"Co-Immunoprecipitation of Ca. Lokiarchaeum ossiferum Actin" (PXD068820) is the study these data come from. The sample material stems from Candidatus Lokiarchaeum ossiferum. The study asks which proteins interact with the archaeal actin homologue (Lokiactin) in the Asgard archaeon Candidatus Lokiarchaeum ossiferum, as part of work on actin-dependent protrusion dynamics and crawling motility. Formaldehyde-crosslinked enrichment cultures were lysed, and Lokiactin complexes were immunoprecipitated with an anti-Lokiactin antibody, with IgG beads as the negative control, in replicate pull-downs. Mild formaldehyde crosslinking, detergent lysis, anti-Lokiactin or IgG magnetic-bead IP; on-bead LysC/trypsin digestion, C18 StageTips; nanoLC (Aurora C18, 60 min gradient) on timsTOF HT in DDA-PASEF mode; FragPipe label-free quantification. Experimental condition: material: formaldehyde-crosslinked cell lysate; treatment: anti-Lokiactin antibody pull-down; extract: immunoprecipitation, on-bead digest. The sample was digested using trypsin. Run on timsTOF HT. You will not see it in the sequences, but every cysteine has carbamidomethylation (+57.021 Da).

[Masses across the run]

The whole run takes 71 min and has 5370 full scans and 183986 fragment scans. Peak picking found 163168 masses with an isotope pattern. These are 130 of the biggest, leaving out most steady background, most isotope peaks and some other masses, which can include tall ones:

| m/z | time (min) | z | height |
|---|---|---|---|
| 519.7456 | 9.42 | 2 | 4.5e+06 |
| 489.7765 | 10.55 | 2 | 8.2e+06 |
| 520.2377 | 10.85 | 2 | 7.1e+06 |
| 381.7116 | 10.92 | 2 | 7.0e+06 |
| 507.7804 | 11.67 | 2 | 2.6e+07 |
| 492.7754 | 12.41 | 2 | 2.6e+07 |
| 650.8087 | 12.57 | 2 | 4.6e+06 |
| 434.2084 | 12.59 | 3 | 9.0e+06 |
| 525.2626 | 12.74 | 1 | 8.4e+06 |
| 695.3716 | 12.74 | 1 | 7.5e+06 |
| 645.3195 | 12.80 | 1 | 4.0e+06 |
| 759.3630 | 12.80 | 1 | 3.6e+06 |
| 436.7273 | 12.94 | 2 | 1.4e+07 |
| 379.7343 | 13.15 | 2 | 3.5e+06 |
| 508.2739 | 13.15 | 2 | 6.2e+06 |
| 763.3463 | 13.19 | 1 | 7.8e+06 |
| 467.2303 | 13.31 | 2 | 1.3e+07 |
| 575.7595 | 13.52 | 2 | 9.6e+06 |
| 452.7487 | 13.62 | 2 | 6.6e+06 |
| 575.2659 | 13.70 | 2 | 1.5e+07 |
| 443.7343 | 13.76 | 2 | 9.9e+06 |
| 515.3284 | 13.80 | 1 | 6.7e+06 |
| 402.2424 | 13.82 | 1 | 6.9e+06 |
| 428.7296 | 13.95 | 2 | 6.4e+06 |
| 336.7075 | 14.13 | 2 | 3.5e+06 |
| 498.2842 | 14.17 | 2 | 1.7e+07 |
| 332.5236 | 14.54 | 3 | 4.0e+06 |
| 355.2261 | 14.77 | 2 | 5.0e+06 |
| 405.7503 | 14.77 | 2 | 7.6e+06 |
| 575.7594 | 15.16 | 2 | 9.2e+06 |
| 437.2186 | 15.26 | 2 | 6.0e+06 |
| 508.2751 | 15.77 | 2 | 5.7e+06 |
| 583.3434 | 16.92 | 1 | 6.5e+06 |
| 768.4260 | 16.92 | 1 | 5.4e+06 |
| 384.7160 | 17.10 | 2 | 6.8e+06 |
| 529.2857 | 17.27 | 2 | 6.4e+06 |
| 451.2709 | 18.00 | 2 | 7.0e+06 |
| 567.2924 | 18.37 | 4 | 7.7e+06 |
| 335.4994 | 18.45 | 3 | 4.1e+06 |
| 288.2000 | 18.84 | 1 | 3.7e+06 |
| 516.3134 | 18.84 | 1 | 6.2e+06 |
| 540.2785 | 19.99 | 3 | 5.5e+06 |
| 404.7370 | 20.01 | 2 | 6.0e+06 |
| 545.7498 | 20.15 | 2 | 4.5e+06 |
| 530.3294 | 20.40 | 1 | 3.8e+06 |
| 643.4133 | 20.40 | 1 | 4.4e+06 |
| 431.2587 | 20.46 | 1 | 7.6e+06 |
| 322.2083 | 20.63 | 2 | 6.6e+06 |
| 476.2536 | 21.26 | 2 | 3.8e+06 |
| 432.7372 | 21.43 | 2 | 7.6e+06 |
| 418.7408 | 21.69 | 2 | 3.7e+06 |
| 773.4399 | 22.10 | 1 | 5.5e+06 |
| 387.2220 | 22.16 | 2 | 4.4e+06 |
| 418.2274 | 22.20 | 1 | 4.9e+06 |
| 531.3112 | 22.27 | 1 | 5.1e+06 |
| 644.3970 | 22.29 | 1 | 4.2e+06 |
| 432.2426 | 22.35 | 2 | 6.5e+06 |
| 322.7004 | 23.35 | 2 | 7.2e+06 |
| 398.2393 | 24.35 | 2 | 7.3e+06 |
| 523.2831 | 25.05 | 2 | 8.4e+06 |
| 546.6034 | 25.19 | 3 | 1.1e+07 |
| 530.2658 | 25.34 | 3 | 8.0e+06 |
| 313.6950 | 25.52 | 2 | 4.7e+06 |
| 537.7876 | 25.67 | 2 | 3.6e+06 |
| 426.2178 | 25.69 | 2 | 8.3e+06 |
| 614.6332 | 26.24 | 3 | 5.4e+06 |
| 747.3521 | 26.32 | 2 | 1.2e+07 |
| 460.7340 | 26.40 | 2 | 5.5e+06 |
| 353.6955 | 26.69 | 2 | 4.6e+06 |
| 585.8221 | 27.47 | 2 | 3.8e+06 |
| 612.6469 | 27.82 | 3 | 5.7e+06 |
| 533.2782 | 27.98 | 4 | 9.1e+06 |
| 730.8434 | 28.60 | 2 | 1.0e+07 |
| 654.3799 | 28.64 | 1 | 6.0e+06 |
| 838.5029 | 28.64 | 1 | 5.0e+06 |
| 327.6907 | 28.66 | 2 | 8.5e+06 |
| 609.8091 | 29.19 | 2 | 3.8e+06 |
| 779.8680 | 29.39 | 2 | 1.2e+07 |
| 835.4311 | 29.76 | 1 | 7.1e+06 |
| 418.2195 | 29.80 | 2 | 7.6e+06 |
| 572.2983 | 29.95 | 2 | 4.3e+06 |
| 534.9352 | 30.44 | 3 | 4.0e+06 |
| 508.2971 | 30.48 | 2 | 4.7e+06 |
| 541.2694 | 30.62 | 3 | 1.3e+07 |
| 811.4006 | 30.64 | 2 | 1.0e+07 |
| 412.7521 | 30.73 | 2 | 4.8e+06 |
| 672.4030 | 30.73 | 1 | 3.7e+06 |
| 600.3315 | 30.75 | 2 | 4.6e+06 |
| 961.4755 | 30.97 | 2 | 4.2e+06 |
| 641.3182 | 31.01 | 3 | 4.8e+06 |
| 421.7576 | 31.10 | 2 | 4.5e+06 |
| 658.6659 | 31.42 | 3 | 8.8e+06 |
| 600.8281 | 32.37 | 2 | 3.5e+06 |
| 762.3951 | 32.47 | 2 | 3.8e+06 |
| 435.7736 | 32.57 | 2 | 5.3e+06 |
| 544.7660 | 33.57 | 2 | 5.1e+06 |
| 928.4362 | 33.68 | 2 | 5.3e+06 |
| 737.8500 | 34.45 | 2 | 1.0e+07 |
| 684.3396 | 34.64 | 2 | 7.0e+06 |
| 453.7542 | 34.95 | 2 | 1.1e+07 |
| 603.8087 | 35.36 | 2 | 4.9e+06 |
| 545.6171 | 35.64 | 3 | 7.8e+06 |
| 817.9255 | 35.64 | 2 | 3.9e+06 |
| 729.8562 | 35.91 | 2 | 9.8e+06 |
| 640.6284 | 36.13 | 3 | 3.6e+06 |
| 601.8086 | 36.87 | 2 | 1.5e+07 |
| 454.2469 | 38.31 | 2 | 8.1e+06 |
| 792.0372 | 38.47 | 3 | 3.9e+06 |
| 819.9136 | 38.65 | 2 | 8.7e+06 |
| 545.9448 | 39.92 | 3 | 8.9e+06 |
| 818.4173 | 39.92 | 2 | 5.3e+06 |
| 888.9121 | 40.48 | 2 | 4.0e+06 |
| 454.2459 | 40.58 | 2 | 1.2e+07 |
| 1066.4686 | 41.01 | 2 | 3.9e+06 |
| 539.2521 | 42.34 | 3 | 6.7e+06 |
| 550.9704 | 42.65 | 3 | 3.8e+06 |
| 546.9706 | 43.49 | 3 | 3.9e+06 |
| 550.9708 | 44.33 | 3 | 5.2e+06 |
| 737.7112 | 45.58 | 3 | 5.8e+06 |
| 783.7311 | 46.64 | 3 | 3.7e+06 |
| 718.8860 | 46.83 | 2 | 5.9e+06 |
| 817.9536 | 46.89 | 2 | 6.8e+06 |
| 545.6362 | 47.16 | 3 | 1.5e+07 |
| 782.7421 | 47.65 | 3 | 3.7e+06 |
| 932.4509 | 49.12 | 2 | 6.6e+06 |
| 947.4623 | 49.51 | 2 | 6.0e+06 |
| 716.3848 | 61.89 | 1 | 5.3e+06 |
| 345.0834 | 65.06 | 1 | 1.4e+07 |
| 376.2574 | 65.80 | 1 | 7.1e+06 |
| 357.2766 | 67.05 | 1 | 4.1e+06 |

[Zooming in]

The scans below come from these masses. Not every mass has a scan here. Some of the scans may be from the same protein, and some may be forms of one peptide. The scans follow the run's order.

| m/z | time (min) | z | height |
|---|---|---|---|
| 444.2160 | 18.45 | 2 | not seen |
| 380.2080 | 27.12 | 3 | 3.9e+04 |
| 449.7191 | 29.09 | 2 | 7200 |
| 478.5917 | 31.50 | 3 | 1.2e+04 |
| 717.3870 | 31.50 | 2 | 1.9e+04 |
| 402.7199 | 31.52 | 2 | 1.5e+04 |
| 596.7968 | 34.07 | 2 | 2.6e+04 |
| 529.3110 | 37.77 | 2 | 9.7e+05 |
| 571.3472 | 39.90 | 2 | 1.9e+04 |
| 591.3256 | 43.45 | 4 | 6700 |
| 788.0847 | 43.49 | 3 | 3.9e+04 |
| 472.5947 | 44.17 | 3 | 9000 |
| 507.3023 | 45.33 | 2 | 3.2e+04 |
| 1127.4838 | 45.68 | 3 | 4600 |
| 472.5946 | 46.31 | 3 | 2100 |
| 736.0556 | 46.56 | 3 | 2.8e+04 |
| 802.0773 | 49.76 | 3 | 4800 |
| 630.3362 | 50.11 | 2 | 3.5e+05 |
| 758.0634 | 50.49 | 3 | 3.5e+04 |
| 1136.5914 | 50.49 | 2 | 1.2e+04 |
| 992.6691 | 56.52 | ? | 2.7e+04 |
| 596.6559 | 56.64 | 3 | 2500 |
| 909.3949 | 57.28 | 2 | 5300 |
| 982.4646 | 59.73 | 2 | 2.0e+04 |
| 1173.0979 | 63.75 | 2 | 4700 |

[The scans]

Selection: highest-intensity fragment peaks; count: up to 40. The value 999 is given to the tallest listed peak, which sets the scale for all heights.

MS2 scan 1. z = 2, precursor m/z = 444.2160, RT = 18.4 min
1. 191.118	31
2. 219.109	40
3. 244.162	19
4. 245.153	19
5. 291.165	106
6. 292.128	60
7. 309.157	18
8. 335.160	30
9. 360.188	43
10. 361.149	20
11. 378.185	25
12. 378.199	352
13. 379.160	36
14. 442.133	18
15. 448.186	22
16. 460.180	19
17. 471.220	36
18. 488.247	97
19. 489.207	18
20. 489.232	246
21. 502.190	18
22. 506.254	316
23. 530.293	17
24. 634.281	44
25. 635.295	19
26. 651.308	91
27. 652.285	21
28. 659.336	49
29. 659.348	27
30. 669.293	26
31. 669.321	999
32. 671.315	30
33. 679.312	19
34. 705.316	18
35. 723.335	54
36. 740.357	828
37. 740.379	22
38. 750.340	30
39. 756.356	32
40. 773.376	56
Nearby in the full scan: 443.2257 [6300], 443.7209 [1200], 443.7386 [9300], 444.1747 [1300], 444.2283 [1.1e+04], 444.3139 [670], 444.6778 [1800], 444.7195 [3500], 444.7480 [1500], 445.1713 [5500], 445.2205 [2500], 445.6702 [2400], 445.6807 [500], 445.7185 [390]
Candidate: FAYQSSGK (prob. 99%)
Protein: Dihydrolipoyl dehydrogenase (NEF87_001197, A0ABY6HN38)
Marked peaks: a2 = 191.118, b2 = 219.109, y3 = 291.165, internal-YQ = 292.128, y6++ = 335.160, y4-H2O = 360.188, internal-YQS-H2O = 361.149, y4 = 378.199, internal-YQS = 379.160, y5-H2O = 488.247, y5-NH3 = 489.232, y5 = 506.254, y6-H2O = 651.308, y6-NH3 = 652.285, y6 = 669.321, y7-NH3 = 723.335, y7 = 740.357

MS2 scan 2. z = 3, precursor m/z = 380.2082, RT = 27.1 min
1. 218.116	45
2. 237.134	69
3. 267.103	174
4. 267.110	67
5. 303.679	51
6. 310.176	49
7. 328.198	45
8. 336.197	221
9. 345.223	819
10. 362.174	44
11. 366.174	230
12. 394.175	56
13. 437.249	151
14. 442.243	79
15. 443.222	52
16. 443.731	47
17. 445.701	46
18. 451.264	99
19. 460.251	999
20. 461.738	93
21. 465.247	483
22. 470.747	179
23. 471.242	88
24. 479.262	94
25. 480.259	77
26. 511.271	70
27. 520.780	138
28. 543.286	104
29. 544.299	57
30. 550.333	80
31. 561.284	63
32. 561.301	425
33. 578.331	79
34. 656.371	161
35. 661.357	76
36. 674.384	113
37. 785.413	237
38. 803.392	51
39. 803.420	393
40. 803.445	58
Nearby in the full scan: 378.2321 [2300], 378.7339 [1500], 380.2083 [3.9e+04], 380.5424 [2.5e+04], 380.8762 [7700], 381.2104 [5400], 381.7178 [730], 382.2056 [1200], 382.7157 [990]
Candidate: VVHELTDGIR (prob. 99%)
Protein: Dihydrolipoyl dehydrogenase (NEF87_001197, A0ABY6HN38)
Marked peaks: internal-VH = 237.134, internal-HE = 267.110, y3-NH3 = 328.198, y3 = 345.223, internal-VHE = 366.174, a4 = 437.249, y4-H2O = 442.243, y4-NH3 = 443.222, y4 = 460.251, y8-H2O++ = 461.738, b4 = 465.247, y8++ = 470.747, internal-VHEL = 479.262, y9-H2O++ = 511.271, y5-H2O = 543.286, a5 = 550.333, y5 = 561.301, b5 = 578.331, y6-H2O = 656.371, y6 = 674.384, y7-H2O = 785.413, y7 = 803.420

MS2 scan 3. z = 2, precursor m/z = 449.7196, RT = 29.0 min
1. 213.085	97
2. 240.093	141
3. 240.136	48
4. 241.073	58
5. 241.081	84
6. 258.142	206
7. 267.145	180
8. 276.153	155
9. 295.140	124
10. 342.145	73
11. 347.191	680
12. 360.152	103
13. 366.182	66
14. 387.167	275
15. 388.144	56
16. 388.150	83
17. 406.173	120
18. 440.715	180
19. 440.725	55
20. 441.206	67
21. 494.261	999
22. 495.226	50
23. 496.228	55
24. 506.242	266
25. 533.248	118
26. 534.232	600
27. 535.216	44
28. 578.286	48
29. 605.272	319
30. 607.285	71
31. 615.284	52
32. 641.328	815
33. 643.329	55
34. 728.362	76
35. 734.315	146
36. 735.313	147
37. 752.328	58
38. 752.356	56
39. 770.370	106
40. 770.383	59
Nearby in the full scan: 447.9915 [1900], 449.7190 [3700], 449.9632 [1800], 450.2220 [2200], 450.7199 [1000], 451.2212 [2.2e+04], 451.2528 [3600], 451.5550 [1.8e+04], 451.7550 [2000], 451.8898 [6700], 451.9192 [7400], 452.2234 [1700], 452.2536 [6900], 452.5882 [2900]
Candidate: QEFFAEK (prob. 99%)
Protein: Dihydrolipoyl dehydrogenase (NEF87_001197, A0ABY6HN38)
Marked peaks: b2-NH3 = 241.081, y2-H2O = 258.142, y2 = 276.153, y3 = 347.191, internal-FFA = 366.182, b3-H2O = 387.167, b3-NH3 = 388.150, prec-H2O++ = 440.715, prec-NH3++ = 441.206, y4 = 494.261, internal-EFFA = 495.226, b4-H2O = 534.232, b4-NH3 = 535.216, b5-H2O = 605.272, y5 = 641.328, b6-H2O = 734.315, b6 = 752.328, y6-H2O = 752.356, y6 = 770.370

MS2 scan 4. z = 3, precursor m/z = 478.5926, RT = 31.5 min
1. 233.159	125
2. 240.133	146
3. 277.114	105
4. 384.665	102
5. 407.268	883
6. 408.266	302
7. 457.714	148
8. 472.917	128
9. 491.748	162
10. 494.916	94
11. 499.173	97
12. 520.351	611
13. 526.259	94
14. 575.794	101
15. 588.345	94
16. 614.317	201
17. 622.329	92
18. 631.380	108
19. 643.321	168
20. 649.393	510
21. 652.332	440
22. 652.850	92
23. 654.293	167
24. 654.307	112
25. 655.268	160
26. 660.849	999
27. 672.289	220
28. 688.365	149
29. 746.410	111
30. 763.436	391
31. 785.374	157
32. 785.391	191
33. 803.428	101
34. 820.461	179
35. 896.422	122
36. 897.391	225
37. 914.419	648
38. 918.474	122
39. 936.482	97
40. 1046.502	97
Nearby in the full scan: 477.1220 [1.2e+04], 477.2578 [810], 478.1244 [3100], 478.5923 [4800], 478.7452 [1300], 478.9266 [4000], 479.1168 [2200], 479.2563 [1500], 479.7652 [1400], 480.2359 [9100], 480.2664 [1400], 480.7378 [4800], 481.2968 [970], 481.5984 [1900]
Candidate: IKEQDGNEIFIK (prob. 99%)
Protein: Dihydrolipoyl dehydrogenase (NEF87_001197, A0ABY6HN38)
Marked peaks: y3 = 407.268, b8++ = 457.714, prec-NH3+++ = 472.917, y4 = 520.351, b5 = 614.317, y5-H2O = 631.380, y5 = 649.393, y11-NH3++ = 652.332, b6-NH3 = 654.307, y11++ = 660.849, y6-NH3 = 746.410, y6 = 763.436, b7 = 785.374, y7-NH3 = 803.428, y7 = 820.461, b8-H2O = 896.422, b8-NH3 = 897.391, b8 = 914.419, y8-NH3 = 918.474, y9-NH3 = 1046.502

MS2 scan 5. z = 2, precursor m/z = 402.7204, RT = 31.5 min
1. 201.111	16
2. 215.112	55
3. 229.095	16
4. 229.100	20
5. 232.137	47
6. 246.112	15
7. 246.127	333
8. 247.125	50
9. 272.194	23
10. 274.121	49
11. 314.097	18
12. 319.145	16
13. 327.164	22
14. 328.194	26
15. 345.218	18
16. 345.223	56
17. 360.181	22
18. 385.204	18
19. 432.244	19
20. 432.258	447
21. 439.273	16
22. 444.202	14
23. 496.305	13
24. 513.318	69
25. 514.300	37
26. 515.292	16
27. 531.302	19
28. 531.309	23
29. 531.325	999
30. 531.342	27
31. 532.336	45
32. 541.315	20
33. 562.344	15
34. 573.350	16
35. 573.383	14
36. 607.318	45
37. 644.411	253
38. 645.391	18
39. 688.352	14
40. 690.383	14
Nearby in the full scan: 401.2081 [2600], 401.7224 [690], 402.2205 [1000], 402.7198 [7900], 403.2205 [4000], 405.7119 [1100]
Candidate: CLVSIGR (prob. 99%)
Protein: Dihydrolipoyl dehydrogenase (NEF87_001197, A0ABY6HN38)
Marked peaks: y2-NH3 = 215.112, y2 = 232.137, a2 = 246.127, b2 = 274.121, y3-NH3 = 328.194, y3 = 345.223, y4 = 432.258, y5-H2O = 513.318, y5-NH3 = 514.300, y5 = 531.325, y6 = 644.411

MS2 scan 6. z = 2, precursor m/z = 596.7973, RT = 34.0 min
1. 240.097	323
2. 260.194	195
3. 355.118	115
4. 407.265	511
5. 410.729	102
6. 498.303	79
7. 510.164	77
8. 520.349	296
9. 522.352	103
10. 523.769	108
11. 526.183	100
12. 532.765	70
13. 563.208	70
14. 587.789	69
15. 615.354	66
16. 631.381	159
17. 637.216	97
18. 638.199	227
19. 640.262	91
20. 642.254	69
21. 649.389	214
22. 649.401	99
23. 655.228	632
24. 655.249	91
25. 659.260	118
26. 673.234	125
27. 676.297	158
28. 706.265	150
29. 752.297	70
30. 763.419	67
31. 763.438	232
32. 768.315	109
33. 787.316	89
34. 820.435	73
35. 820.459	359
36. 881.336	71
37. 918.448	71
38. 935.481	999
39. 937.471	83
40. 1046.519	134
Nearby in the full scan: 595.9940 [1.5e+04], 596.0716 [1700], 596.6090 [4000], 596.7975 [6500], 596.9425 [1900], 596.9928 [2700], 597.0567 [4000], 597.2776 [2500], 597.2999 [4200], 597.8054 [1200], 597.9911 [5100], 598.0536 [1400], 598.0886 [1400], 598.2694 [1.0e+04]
Relative to scan 4, this peptide measures about 241.18 Da lighter. Shared peaks include that scan's y3, y4, y5, y6 and y7. Shifted by that mass: scan 4's b8 to 673.234 (b6 here).
Candidate: EQDGNEIFIK (prob. 99%)
Protein: Dihydrolipoyl dehydrogenase (NEF87_001197, A0ABY6HN38)
Marked peaks: b2-H2O = 240.097, y2 = 260.194, b3-H2O = 355.118, y3 = 407.265, y7++ = 410.729, y4 = 520.349, y9-NH3++ = 523.769, b5-H2O = 526.183, prec-H2O++ = 587.789, y5-H2O = 631.381, y5 = 649.389, b6-H2O = 655.228, b6 = 673.234, y6 = 763.438, b7-H2O = 768.315, y7 = 820.459, y8-NH3 = 918.448, y8 = 935.481, y9-NH3 = 1046.519

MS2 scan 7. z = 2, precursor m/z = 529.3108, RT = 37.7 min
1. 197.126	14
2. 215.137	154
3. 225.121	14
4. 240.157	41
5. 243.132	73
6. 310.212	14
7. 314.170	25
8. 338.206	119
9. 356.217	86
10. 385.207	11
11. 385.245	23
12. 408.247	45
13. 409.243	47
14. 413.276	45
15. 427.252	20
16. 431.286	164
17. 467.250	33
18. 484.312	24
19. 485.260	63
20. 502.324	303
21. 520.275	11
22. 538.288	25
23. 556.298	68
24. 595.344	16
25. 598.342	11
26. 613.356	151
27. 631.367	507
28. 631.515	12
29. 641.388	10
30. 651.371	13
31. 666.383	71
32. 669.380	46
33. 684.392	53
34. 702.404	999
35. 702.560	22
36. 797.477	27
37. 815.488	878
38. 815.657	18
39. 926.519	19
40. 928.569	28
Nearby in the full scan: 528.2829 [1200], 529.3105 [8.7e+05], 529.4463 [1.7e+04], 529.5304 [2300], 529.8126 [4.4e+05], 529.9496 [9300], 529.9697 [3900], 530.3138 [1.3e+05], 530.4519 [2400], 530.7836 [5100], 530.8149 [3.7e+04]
Candidate: LEIITNLNK (prob. 30%)
Protein: Acyl-peptide hydrolase (NEF87_002957, A0ABY6HWE1), if the peptide is right
Marked peaks: a2 = 215.137, b2-H2O = 225.121, b2 = 243.132, b3-H2O = 338.206, b3 = 356.217, y7++ = 408.247, b6-H2O = 666.383, b6 = 684.392, y6 = 702.404, b7 = 797.477, y7 = 815.488, y8-H2O = 926.519

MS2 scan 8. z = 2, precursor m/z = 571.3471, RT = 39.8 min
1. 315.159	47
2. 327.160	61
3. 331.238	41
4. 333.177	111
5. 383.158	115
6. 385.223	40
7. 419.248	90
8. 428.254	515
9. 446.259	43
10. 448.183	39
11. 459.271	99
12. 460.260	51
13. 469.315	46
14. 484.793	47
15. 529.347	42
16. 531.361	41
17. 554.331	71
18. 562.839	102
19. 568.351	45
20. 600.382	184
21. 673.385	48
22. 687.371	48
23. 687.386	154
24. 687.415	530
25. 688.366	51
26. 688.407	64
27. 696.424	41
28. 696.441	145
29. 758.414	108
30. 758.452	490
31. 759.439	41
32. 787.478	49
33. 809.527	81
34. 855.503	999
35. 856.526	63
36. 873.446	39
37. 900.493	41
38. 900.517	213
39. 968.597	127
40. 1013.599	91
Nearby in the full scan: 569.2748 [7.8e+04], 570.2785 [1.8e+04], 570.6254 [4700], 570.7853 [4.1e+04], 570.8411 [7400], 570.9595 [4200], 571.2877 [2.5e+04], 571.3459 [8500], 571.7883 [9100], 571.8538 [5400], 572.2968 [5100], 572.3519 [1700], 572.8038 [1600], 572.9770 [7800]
Candidate: KLNINILEGK (prob. 99%)
Protein: Dihydrolipoyl dehydrogenase (NEF87_001197, A0ABY6HN38)
Marked peaks: y3 = 333.177, y7-NH3++ = 385.223, y4-H2O = 428.254, y4 = 446.259, b4 = 469.315, prec-NH3++ = 562.839, y6 = 673.385, b6 = 696.441, b7 = 809.527, y8 = 900.517, y9 = 1013.599

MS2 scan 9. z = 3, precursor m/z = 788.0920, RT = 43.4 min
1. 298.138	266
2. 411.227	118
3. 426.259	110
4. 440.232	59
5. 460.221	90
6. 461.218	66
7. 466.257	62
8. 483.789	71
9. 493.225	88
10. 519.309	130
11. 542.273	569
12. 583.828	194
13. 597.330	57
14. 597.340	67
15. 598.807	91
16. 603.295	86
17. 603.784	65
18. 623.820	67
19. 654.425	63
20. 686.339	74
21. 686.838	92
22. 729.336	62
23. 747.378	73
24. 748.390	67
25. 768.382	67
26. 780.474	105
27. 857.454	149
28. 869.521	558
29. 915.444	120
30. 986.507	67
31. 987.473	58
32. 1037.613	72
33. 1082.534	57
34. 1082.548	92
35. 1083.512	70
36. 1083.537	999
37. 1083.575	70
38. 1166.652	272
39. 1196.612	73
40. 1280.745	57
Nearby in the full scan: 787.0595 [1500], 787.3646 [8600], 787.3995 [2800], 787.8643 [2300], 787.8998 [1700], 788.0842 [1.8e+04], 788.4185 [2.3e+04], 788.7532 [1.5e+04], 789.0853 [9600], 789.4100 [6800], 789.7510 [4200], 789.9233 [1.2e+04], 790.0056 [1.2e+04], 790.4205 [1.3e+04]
Candidate: RIIVATGSAPAEIPAFNVDHQR (prob. 90%)
Protein: Dihydrolipoyl dehydrogenase (NEF87_001197, A0ABY6HN38)
Marked peaks: internal-PAE = 298.138, internal-PAEI = 411.227, b9-H2O++ = 426.259, y3 = 440.232, b10++ = 483.789, b11++ = 519.309, y9++ = 542.273, b12++ = 583.828, y10++ = 598.807, b6 = 654.425, y13++ = 747.378, y6 = 768.382, b8-H2O = 780.474, b9 = 869.521, y7 = 915.444, b11 = 1037.613, y9 = 1083.537, b12 = 1166.652, y10 = 1196.612

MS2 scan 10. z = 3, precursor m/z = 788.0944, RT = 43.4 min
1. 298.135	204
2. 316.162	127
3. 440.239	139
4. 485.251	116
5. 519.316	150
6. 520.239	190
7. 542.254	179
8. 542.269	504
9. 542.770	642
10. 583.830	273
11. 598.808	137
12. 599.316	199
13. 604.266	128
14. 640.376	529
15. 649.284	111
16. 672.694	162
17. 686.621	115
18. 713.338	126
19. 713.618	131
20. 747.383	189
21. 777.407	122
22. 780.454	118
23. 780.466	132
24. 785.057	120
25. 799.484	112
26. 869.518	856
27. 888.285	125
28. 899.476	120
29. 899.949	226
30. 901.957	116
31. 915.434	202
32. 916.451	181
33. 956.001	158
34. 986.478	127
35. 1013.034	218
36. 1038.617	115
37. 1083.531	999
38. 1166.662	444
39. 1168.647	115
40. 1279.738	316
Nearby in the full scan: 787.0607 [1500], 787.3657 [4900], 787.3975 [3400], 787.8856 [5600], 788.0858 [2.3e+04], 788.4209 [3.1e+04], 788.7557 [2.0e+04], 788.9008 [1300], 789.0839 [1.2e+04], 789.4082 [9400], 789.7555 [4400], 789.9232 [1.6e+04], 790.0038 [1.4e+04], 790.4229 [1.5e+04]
Same precursor as scan 9 and at about the same time. Shared peaks include that scan's b12, b12++, y3, y7, y9, y9++, y10++ and y13++.
Candidate: RIIVATGSAPAEIPAFNVDHQR (prob. 90%)
Protein: Dihydrolipoyl dehydrogenase (NEF87_001197, A0ABY6HN38)
Marked peaks: y3 = 440.239, b11++ = 519.316, y9++ = 542.269, y9++ isotope = 542.770, b12++ = 583.830, y10++ = 598.808, b13++ = 640.376, y13++ = 747.383, b8-H2O = 780.466, b9 = 869.518, y7 = 915.434, y8 = 986.478, y9 = 1083.531, b12 = 1166.662, b13 = 1279.738

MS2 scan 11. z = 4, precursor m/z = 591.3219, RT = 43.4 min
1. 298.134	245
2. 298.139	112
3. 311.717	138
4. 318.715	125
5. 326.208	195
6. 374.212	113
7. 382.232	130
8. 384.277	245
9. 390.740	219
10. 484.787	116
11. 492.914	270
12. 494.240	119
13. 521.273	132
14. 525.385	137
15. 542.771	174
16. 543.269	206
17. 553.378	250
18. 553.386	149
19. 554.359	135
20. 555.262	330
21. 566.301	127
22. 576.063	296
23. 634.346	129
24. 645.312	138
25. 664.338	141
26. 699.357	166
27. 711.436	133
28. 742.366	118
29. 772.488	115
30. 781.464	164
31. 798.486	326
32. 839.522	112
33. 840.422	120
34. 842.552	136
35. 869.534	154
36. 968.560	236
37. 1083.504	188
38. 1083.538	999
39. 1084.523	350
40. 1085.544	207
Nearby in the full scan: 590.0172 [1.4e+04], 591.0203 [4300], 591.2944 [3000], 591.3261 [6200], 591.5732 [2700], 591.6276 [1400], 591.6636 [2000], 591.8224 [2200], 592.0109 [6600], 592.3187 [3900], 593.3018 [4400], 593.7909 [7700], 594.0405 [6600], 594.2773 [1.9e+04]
Candidate: RIIVATGSAPAEIPAFNVDHQR (prob. 60%)
Protein: Dihydrolipoyl dehydrogenase (NEF87_001197, A0ABY6HN38), if the peptide is right
Marked peaks: internal-PAE = 298.139, b6-H2O++ = 318.715, b8-H2O++ = 390.740, b5 = 553.378, y4 = 555.262, b8-NH3 = 781.464, b8 = 798.486, b9 = 869.534, y9 = 1083.538

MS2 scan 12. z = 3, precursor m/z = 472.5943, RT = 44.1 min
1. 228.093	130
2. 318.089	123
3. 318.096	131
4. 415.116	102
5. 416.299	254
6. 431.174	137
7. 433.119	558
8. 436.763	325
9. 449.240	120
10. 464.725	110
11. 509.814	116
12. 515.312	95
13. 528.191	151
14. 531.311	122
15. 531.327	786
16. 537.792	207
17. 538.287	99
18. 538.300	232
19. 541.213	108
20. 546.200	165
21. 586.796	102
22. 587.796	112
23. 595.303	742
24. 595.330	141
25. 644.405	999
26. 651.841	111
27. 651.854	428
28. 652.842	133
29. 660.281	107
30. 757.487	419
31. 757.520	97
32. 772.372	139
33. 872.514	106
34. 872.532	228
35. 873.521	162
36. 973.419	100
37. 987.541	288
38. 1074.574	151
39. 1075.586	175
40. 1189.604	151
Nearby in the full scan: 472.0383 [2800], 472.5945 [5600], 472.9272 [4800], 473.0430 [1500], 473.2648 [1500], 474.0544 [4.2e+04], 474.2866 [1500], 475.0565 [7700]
Candidate: ILDSDDLLDIKR (prob. 99%)
Protein: Dihydrolipoyl dehydrogenase (NEF87_001197, A0ABY6HN38)
Marked peaks: y3 = 416.299, internal-LDSD = 431.174, internal-DSDD = 433.119, y7++ = 436.763, y4 = 531.327, y9++ = 537.792, y10-NH3++ = 586.796, y10++ = 595.303, y5 = 644.405, y11++ = 651.854, y6 = 757.487, b7 = 772.372, y7 = 872.514, y8 = 987.541, y9 = 1074.574, y9 isotope = 1075.586, y10 = 1189.604

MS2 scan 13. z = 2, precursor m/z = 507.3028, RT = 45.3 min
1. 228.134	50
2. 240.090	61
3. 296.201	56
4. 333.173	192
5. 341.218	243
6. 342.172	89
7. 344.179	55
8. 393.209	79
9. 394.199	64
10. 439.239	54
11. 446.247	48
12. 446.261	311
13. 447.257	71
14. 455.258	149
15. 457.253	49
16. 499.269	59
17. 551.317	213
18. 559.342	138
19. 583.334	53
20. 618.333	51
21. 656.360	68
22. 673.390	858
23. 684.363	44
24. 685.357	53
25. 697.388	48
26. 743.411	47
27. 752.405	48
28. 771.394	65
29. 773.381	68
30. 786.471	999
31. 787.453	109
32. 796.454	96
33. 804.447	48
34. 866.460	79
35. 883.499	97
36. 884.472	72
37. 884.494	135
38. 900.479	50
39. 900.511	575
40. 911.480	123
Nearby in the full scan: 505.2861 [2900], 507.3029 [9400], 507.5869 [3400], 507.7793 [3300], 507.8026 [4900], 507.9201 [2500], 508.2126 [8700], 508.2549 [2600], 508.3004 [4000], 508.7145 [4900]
Relative to scan 8, this peptide measures about 128.09 Da lighter. Shared peaks include that scan's y3, y4, y6 and y8. Moved by the same mass: scan 8's b4 to 341.218 (b3 here).
Candidate: LNINILEGK (prob. 99%)
Protein: Dihydrolipoyl dehydrogenase (NEF87_001197, A0ABY6HN38)
Marked peaks: b2 = 228.134, y3 = 333.173, b3 = 341.218, y4 = 446.261, b4 = 455.258, b5-NH3 = 551.317, y5 = 559.342, y6-NH3 = 656.360, y6 = 673.390, y7 = 786.471, y8-NH3 = 883.499, y8 = 900.511

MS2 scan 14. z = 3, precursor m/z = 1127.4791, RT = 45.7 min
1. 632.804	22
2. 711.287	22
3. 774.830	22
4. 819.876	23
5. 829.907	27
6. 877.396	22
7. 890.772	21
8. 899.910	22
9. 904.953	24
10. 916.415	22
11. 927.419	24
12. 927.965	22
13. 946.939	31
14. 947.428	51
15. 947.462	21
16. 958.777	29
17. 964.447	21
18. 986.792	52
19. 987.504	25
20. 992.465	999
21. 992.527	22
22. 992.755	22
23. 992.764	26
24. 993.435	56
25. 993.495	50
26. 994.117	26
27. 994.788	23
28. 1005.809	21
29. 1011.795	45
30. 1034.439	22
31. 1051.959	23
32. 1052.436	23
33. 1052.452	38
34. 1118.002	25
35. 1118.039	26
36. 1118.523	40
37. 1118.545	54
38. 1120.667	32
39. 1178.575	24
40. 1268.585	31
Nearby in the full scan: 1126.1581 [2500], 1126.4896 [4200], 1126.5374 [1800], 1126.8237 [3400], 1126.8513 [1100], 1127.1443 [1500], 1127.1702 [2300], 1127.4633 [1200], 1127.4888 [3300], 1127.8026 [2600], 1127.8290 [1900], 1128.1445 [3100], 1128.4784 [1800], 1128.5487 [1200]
Candidate: none found

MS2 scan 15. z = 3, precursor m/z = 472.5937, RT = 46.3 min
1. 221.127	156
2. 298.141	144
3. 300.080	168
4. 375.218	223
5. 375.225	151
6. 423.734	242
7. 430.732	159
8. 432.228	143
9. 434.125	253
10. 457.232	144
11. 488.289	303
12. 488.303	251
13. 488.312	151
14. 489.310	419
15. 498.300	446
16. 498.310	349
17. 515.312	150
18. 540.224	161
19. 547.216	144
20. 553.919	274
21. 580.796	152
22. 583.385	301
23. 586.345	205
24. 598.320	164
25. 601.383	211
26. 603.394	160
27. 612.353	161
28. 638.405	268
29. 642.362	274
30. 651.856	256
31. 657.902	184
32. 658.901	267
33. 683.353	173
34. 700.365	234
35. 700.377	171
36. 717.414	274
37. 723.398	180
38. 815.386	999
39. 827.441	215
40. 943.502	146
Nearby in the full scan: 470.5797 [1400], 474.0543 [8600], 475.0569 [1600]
Candidate: RILDSDDLLDIK (prob. 80%)
Protein: Dihydrolipoyl dehydrogenase (NEF87_001197, A0ABY6HN38), if the peptide is right
Marked peaks: y3 = 375.225, internal-DDLL = 457.232, y4 = 488.312, b4 = 498.300, y5-H2O = 583.385, y5 = 601.383, b6 = 700.365, b7 = 815.386

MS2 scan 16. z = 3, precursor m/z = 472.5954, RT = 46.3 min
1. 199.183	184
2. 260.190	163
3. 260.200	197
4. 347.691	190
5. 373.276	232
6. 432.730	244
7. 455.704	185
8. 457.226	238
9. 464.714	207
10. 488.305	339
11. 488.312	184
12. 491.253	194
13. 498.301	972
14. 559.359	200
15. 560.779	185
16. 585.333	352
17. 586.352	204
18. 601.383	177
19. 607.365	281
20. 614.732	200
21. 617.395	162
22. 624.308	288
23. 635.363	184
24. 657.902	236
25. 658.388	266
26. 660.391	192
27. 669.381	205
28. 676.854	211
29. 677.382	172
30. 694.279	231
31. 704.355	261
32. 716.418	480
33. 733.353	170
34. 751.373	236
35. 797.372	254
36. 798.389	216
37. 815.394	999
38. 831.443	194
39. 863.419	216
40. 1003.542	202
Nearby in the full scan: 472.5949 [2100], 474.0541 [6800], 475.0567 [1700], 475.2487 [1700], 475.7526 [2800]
Candidate: RILDSDDLLDIK (prob. 99%)
Protein: Dihydrolipoyl dehydrogenase (NEF87_001197, A0ABY6HN38)
Marked peaks: y2 = 260.200, internal-DDLL = 457.226, y4 = 488.305, b4 = 498.301, b5 = 585.333, y5 = 601.383, y6 = 716.418, b7-H2O = 797.372, b7 = 815.394, y7 = 831.443

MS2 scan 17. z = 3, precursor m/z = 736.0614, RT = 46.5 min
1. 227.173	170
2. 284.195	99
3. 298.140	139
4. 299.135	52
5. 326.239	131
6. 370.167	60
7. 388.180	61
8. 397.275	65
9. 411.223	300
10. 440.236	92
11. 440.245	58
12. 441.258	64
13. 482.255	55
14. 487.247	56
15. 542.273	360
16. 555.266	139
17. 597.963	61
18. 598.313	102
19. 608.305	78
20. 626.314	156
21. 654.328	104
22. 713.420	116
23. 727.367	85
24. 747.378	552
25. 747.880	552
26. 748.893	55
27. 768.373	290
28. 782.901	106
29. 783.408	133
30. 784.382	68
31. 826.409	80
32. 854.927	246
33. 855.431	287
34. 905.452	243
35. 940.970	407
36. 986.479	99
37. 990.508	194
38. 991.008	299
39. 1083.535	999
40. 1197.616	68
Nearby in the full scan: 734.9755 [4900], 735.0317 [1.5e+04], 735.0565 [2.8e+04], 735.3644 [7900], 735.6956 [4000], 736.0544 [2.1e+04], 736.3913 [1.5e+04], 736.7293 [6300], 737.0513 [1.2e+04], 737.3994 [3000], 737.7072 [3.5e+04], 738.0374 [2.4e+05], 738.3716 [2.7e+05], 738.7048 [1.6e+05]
Relative to scan 9, the neutral mass is about 156.09 Da lighter. The peaks in common include that scan's y3, y6, y9, y9++ and y13++. Shifted by that mass: that scan's b9 to 713.420 (b8 here).
Candidate: IIVATGSAPAEIPAFNVDHQR (prob. 99%)
Protein: Dihydrolipoyl dehydrogenase (NEF87_001197, A0ABY6HN38)
Marked peaks: b2 = 227.173, internal-IVA = 284.195, internal-PAE = 298.140, b3 = 326.239, b4 = 397.275, internal-PAEI = 411.223, y3 = 440.236, y9++ = 542.273, y4 = 555.266, y5 = 654.328, b8 = 713.420, y13++ = 747.378, y13++ isotope = 747.880, y6 = 768.373, y14++ = 782.901, y14++ isotope = 783.408, y15++ = 826.409, y16++ = 854.927, y16++ isotope = 855.431, y17++ = 905.452, y18++ = 940.970, y8 = 986.479, y19++ = 990.508, y19++ isotope = 991.008, y9 = 1083.535

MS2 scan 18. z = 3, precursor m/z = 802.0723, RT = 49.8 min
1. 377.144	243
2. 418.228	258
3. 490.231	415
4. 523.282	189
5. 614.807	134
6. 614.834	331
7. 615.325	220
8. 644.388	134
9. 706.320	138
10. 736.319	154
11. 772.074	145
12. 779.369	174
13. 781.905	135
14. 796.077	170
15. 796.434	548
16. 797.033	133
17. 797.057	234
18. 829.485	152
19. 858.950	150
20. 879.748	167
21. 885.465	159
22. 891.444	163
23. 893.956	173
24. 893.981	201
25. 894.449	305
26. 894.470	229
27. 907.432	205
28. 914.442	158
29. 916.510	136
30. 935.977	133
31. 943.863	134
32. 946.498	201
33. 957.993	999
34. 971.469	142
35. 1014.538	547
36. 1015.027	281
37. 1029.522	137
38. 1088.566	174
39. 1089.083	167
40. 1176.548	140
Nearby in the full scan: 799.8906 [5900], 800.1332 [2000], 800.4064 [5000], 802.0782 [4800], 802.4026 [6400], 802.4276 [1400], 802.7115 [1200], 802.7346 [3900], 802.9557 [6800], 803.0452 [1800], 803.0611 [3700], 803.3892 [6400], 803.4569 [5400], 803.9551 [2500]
Candidate: not identified

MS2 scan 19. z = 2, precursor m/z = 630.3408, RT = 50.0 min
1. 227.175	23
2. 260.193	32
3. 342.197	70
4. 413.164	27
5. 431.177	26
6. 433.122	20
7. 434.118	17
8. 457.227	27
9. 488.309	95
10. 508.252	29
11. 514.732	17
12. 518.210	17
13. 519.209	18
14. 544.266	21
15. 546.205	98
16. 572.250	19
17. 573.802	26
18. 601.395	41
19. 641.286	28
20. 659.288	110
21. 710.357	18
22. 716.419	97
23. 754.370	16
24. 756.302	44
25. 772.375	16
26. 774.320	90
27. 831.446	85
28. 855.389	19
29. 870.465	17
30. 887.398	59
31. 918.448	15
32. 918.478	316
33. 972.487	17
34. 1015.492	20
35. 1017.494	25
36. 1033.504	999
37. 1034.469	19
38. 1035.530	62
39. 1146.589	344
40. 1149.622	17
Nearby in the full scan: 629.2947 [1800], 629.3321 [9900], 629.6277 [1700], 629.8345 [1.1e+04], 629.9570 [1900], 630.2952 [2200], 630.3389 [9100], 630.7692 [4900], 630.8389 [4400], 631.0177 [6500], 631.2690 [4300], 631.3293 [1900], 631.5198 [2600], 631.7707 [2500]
Relative to scan 12, the neutral mass is about 156.09 Da lighter. Recurring here: that scan's b7. Shifted by that mass: scan 12's y5 to 488.309 (y4 here), y6 to 601.395 (y5 here), y7 to 716.419 (y6 here), y8 to 831.446 (y7 here), y9 to 918.478 (y8 here).
Candidate: ILDSDDLLDIK (prob. 99%)
Protein: Dihydrolipoyl dehydrogenase (NEF87_001197, A0ABY6HN38)
Marked peaks: b2 = 227.175, internal-LDSD = 431.177, internal-DSDD = 433.122, internal-DDLL = 457.227, y4 = 488.309, y9-H2O++ = 508.252, b5 = 544.266, y10++ = 573.802, y5 = 601.395, b6 = 659.288, y6 = 716.419, b7-H2O = 754.370, b7 = 772.375, y7 = 831.446, y8 = 918.478, y9-H2O = 1015.492, y9 = 1033.504, y10 = 1146.589

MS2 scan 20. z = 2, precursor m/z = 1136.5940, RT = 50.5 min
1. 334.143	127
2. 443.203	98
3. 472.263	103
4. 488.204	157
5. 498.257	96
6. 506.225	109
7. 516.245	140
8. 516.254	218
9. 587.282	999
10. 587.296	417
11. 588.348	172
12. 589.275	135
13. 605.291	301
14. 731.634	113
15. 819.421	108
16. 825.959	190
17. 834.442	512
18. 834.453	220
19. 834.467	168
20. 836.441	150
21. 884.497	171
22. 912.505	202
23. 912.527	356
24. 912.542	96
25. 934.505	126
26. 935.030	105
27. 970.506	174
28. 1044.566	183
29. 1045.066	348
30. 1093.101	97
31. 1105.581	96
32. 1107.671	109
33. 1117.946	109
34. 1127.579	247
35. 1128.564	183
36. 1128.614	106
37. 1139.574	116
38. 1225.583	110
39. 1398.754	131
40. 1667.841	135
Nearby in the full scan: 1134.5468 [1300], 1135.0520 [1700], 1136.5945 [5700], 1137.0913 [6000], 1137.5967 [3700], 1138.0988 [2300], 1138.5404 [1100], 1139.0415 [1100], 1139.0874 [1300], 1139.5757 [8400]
Candidate: ADFATVPATTFTHPNIGSVGLR (prob. 90%)
Protein: Dihydrolipoyl dehydrogenase (NEF87_001197, A0ABY6HN38)
Marked peaks: b3 = 334.143, b5 = 506.225, b6-H2O = 587.282, y6 = 588.348, b6 = 605.291, y16++ = 834.442, y9 = 912.527, y18++ = 934.505, prec-H2O++ = 1127.579, y13 = 1398.754

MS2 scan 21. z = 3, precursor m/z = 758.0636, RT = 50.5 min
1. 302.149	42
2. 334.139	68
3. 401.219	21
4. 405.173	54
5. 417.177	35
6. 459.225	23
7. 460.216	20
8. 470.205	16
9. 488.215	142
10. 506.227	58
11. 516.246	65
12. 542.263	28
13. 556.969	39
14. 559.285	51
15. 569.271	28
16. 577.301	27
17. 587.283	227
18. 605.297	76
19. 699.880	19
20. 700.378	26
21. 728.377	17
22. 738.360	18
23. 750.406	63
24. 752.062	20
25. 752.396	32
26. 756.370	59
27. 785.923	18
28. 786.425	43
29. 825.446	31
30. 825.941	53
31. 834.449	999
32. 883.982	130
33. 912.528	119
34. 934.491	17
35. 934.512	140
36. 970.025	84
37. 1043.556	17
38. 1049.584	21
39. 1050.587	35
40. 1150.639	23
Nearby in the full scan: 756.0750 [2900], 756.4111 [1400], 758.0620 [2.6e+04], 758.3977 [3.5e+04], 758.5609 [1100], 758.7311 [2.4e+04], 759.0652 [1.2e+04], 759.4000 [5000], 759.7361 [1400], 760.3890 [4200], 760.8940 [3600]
Same neutral mass as scan 20, in a different charge state and at about the same time. The peaks in common include scan 20's b3, b5, b6, y9, y16++ and y18++.
Candidate: ADFATVPATTFTHPNIGSVGLR (prob. 99%)
Protein: Dihydrolipoyl dehydrogenase (NEF87_001197, A0ABY6HN38)
Marked peaks: b3 = 334.139, b4 = 405.173, b5-H2O = 488.215, b5 = 506.227, a6 = 577.301, b6-H2O = 587.283, b6 = 605.297, y13++ = 699.880, y13++ isotope = 700.378, y14++ = 750.406, prec-H2O+++ = 752.062, prec-NH3+++ = 752.396, y15++ = 785.923, y16-H2O++ = 825.446, y16-NH3++ = 825.941, y16++ = 834.449, y17++ = 883.982, y9 = 912.528, y18++ = 934.512, y19++ = 970.025, y20++ = 1043.556, y10 = 1049.584, y11 = 1150.639

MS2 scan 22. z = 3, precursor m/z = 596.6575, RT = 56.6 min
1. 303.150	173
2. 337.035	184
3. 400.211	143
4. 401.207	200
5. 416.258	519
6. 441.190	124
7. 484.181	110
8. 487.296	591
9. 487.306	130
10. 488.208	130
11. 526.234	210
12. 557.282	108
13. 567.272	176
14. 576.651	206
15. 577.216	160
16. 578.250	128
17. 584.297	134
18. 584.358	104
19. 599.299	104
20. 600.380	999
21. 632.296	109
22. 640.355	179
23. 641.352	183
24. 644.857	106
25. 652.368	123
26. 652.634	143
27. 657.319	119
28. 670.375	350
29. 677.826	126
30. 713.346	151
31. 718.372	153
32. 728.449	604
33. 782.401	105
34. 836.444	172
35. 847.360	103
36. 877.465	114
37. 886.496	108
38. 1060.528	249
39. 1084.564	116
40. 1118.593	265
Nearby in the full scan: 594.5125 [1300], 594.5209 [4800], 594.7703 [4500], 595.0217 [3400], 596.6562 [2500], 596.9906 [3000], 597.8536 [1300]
Candidate: VTEGLGLENFQIALQR (prob. 90%)
Protein: Dihydrolipoyl dehydrogenase (NEF87_001197, A0ABY6HN38)
Marked peaks: y3 = 416.258, y4 = 487.296, y5 = 600.380, y11++ = 644.857, b7-H2O = 652.368, b7 = 670.375, y15-NH3++ = 836.444, b10 = 1060.528, y9 = 1118.593

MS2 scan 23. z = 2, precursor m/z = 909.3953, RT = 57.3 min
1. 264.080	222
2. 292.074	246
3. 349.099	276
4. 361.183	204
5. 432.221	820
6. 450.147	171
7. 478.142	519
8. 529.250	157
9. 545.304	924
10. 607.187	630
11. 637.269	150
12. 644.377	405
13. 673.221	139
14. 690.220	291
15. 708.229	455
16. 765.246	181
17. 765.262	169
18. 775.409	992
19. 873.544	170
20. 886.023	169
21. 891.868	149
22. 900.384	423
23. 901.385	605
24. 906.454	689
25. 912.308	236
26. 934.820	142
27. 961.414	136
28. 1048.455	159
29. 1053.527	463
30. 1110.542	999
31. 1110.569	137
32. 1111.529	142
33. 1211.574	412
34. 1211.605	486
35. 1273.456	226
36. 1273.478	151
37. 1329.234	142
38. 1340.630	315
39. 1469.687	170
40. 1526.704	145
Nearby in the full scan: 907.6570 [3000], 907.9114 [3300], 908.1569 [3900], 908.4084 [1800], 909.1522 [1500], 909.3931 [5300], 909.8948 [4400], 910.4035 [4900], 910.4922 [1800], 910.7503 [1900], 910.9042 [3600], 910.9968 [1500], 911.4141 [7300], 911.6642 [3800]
Candidate: CMGEETGFMMVIADAR (prob. 99%)
Protein: Dihydrolipoyl dehydrogenase (NEF87_001197, A0ABY6HN38)
Marked peaks: a2 = 264.080, b2 = 292.074, b3 = 349.099, y3 = 361.183, y4 = 432.221, a4 = 450.147, b4 = 478.142, y5 = 545.304, b5 = 607.187, y6 = 644.377, b6-H2O = 690.220, b6 = 708.229, b7 = 765.246, y7 = 775.409, prec-H2O++ = 900.384, y8 = 906.454, b8 = 912.308, y9 = 1053.527, y10 = 1110.542, y11 = 1211.605, b11 = 1273.478, y12 = 1340.630, y13 = 1469.687, y14 = 1526.704

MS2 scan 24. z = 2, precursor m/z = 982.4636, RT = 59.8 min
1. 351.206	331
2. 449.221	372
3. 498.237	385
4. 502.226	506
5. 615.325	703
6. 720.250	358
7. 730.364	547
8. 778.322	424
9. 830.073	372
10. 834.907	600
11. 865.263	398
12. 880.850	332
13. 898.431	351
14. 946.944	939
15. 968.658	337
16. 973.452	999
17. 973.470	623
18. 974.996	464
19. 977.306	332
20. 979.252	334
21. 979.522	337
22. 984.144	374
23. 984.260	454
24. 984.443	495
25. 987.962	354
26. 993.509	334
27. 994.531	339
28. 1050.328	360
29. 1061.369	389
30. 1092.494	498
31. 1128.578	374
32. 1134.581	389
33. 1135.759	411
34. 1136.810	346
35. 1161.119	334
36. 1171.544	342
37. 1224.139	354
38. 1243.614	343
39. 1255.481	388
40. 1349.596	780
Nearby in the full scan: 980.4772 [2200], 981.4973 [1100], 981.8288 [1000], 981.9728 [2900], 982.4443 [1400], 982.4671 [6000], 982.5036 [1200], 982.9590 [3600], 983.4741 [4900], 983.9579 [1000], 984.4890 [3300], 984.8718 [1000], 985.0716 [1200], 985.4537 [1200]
Candidate: no confident match

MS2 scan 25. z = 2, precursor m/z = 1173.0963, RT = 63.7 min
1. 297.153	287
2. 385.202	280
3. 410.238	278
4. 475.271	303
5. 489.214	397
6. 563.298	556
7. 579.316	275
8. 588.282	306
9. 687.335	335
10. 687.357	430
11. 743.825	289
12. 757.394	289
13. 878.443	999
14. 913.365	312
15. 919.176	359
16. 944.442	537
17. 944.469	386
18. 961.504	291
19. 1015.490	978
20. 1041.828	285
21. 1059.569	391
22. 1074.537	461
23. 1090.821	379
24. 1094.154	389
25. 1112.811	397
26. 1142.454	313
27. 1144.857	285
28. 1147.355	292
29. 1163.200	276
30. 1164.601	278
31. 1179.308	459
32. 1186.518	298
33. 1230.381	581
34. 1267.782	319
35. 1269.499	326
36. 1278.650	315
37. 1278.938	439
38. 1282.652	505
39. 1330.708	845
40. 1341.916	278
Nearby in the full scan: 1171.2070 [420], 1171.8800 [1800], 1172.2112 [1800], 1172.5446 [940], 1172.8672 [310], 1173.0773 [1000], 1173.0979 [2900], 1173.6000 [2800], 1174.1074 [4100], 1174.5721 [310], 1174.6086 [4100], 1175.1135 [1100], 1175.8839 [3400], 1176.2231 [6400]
Candidate: IVGASCVGEAAPELISEVSVAMR (prob. 90%)
Protein: Dihydrolipoyl dehydrogenase (NEF87_001197, A0ABY6HN38)
Marked peaks: b5-H2O = 410.238, y5 = 563.298, b6 = 588.282, b7 = 687.357, y8 = 878.443, b11 = 1015.490, y12 = 1330.708

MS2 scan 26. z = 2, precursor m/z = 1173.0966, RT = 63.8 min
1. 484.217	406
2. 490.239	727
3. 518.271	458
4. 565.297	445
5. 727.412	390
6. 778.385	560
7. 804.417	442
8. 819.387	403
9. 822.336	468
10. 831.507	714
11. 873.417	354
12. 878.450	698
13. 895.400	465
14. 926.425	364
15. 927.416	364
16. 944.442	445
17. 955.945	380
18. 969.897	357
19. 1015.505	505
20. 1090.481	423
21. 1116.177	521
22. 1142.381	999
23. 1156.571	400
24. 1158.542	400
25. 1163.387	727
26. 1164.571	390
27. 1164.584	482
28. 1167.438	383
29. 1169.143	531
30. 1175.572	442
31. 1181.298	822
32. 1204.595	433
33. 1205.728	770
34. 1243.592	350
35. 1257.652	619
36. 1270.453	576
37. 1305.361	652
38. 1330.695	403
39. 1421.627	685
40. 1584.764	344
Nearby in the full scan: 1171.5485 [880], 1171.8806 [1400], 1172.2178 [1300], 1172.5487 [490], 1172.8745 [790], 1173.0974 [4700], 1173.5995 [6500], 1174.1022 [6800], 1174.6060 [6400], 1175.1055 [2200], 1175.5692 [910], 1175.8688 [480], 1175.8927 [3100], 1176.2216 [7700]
The same precursor as scan 25 and at about the same time. Shared peaks include scan 25's b11, y8 and y12.
Candidate: IVGASCVGEAAPELISEVSVAMR (prob. 60%)
Protein: Dihydrolipoyl dehydrogenase (NEF87_001197, A0ABY6HN38), if the peptide is right
Marked peaks: b9 = 873.417, y8 = 878.450, b10-H2O = 926.425, b10 = 944.442, b11 = 1015.505, prec-NH3++ = 1164.584, y12 = 1330.695, y15-NH3 = 1584.764

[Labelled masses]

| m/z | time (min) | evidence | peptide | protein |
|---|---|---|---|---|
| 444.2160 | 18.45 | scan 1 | FAYQSSGK | Dihydrolipoyl dehydrogenase (A0ABY6HN38) |
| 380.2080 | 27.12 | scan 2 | VVHELTDGIR | Dihydrolipoyl dehydrogenase (A0ABY6HN38) |
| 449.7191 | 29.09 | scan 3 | QEFFAEK | Dihydrolipoyl dehydrogenase (A0ABY6HN38) |
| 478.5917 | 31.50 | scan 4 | IKEQDGNEIFIK | Dihydrolipoyl dehydrogenase (A0ABY6HN38) |
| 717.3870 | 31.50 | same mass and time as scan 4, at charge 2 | IKEQDGNEIFIK | Dihydrolipoyl dehydrogenase (A0ABY6HN38) |
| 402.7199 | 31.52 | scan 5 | CLVSIGR | Dihydrolipoyl dehydrogenase (A0ABY6HN38) |
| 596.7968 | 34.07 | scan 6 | EQDGNEIFIK | Dihydrolipoyl dehydrogenase (A0ABY6HN38) |
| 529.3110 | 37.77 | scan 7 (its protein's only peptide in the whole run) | LEIITNLNK (only a guess) | Acyl-peptide hydrolase (A0ABY6HWE1), if the peptide is right (rests on one peptide) |
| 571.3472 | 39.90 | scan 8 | KLNINILEGK | Dihydrolipoyl dehydrogenase (A0ABY6HN38) |
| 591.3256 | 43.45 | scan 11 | RIIVATGSAPAEIPAFNVDHQR (uncertain) | Dihydrolipoyl dehydrogenase (A0ABY6HN38), if the peptide is right |
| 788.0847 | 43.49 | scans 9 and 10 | RIIVATGSAPAEIPAFNVDHQR | Dihydrolipoyl dehydrogenase (A0ABY6HN38) |
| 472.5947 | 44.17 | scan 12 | ILDSDDLLDIKR | Dihydrolipoyl dehydrogenase (A0ABY6HN38) |
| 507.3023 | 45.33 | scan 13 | LNINILEGK | Dihydrolipoyl dehydrogenase (A0ABY6HN38) |
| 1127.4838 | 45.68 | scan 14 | unlabelled | - |
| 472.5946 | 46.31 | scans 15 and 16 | RILDSDDLLDIK | Dihydrolipoyl dehydrogenase (A0ABY6HN38) |
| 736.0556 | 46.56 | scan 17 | IIVATGSAPAEIPAFNVDHQR | Dihydrolipoyl dehydrogenase (A0ABY6HN38) |
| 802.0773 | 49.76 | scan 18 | unlabelled | - |
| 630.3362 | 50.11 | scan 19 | ILDSDDLLDIK | Dihydrolipoyl dehydrogenase (A0ABY6HN38) |
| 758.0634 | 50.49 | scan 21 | ADFATVPATTFTHPNIGSVGLR | Dihydrolipoyl dehydrogenase (A0ABY6HN38) |
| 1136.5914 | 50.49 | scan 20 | ADFATVPATTFTHPNIGSVGLR | Dihydrolipoyl dehydrogenase (A0ABY6HN38) |
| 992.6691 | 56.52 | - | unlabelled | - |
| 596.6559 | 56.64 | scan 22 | VTEGLGLENFQIALQR | Dihydrolipoyl dehydrogenase (A0ABY6HN38) |
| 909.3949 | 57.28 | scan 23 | CMGEETGFMMVIADAR | Dihydrolipoyl dehydrogenase (A0ABY6HN38) |
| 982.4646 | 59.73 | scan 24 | unlabelled | - |
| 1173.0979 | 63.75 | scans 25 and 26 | IVGASCVGEAAPELISEVSVAMR | Dihydrolipoyl dehydrogenase (A0ABY6HN38) |

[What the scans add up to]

- Scans 1, 2, 3, 4, 5, 6, 8, 9, 10, 12, 13, 16, 17, 19, 20, 21, 22, 23 and 25: 17 peptides of Dihydrolipoyl dehydrogenase (NEF87_001197, A0ABY6HN38). These scans cover residues 96-105, 135-146, 149-182, 241-250, 282-295, 298-313, 372-393, 409-416, 419-434 and 438-460 of its 501 residues. Scans 11, 15 and 26 may belong here too.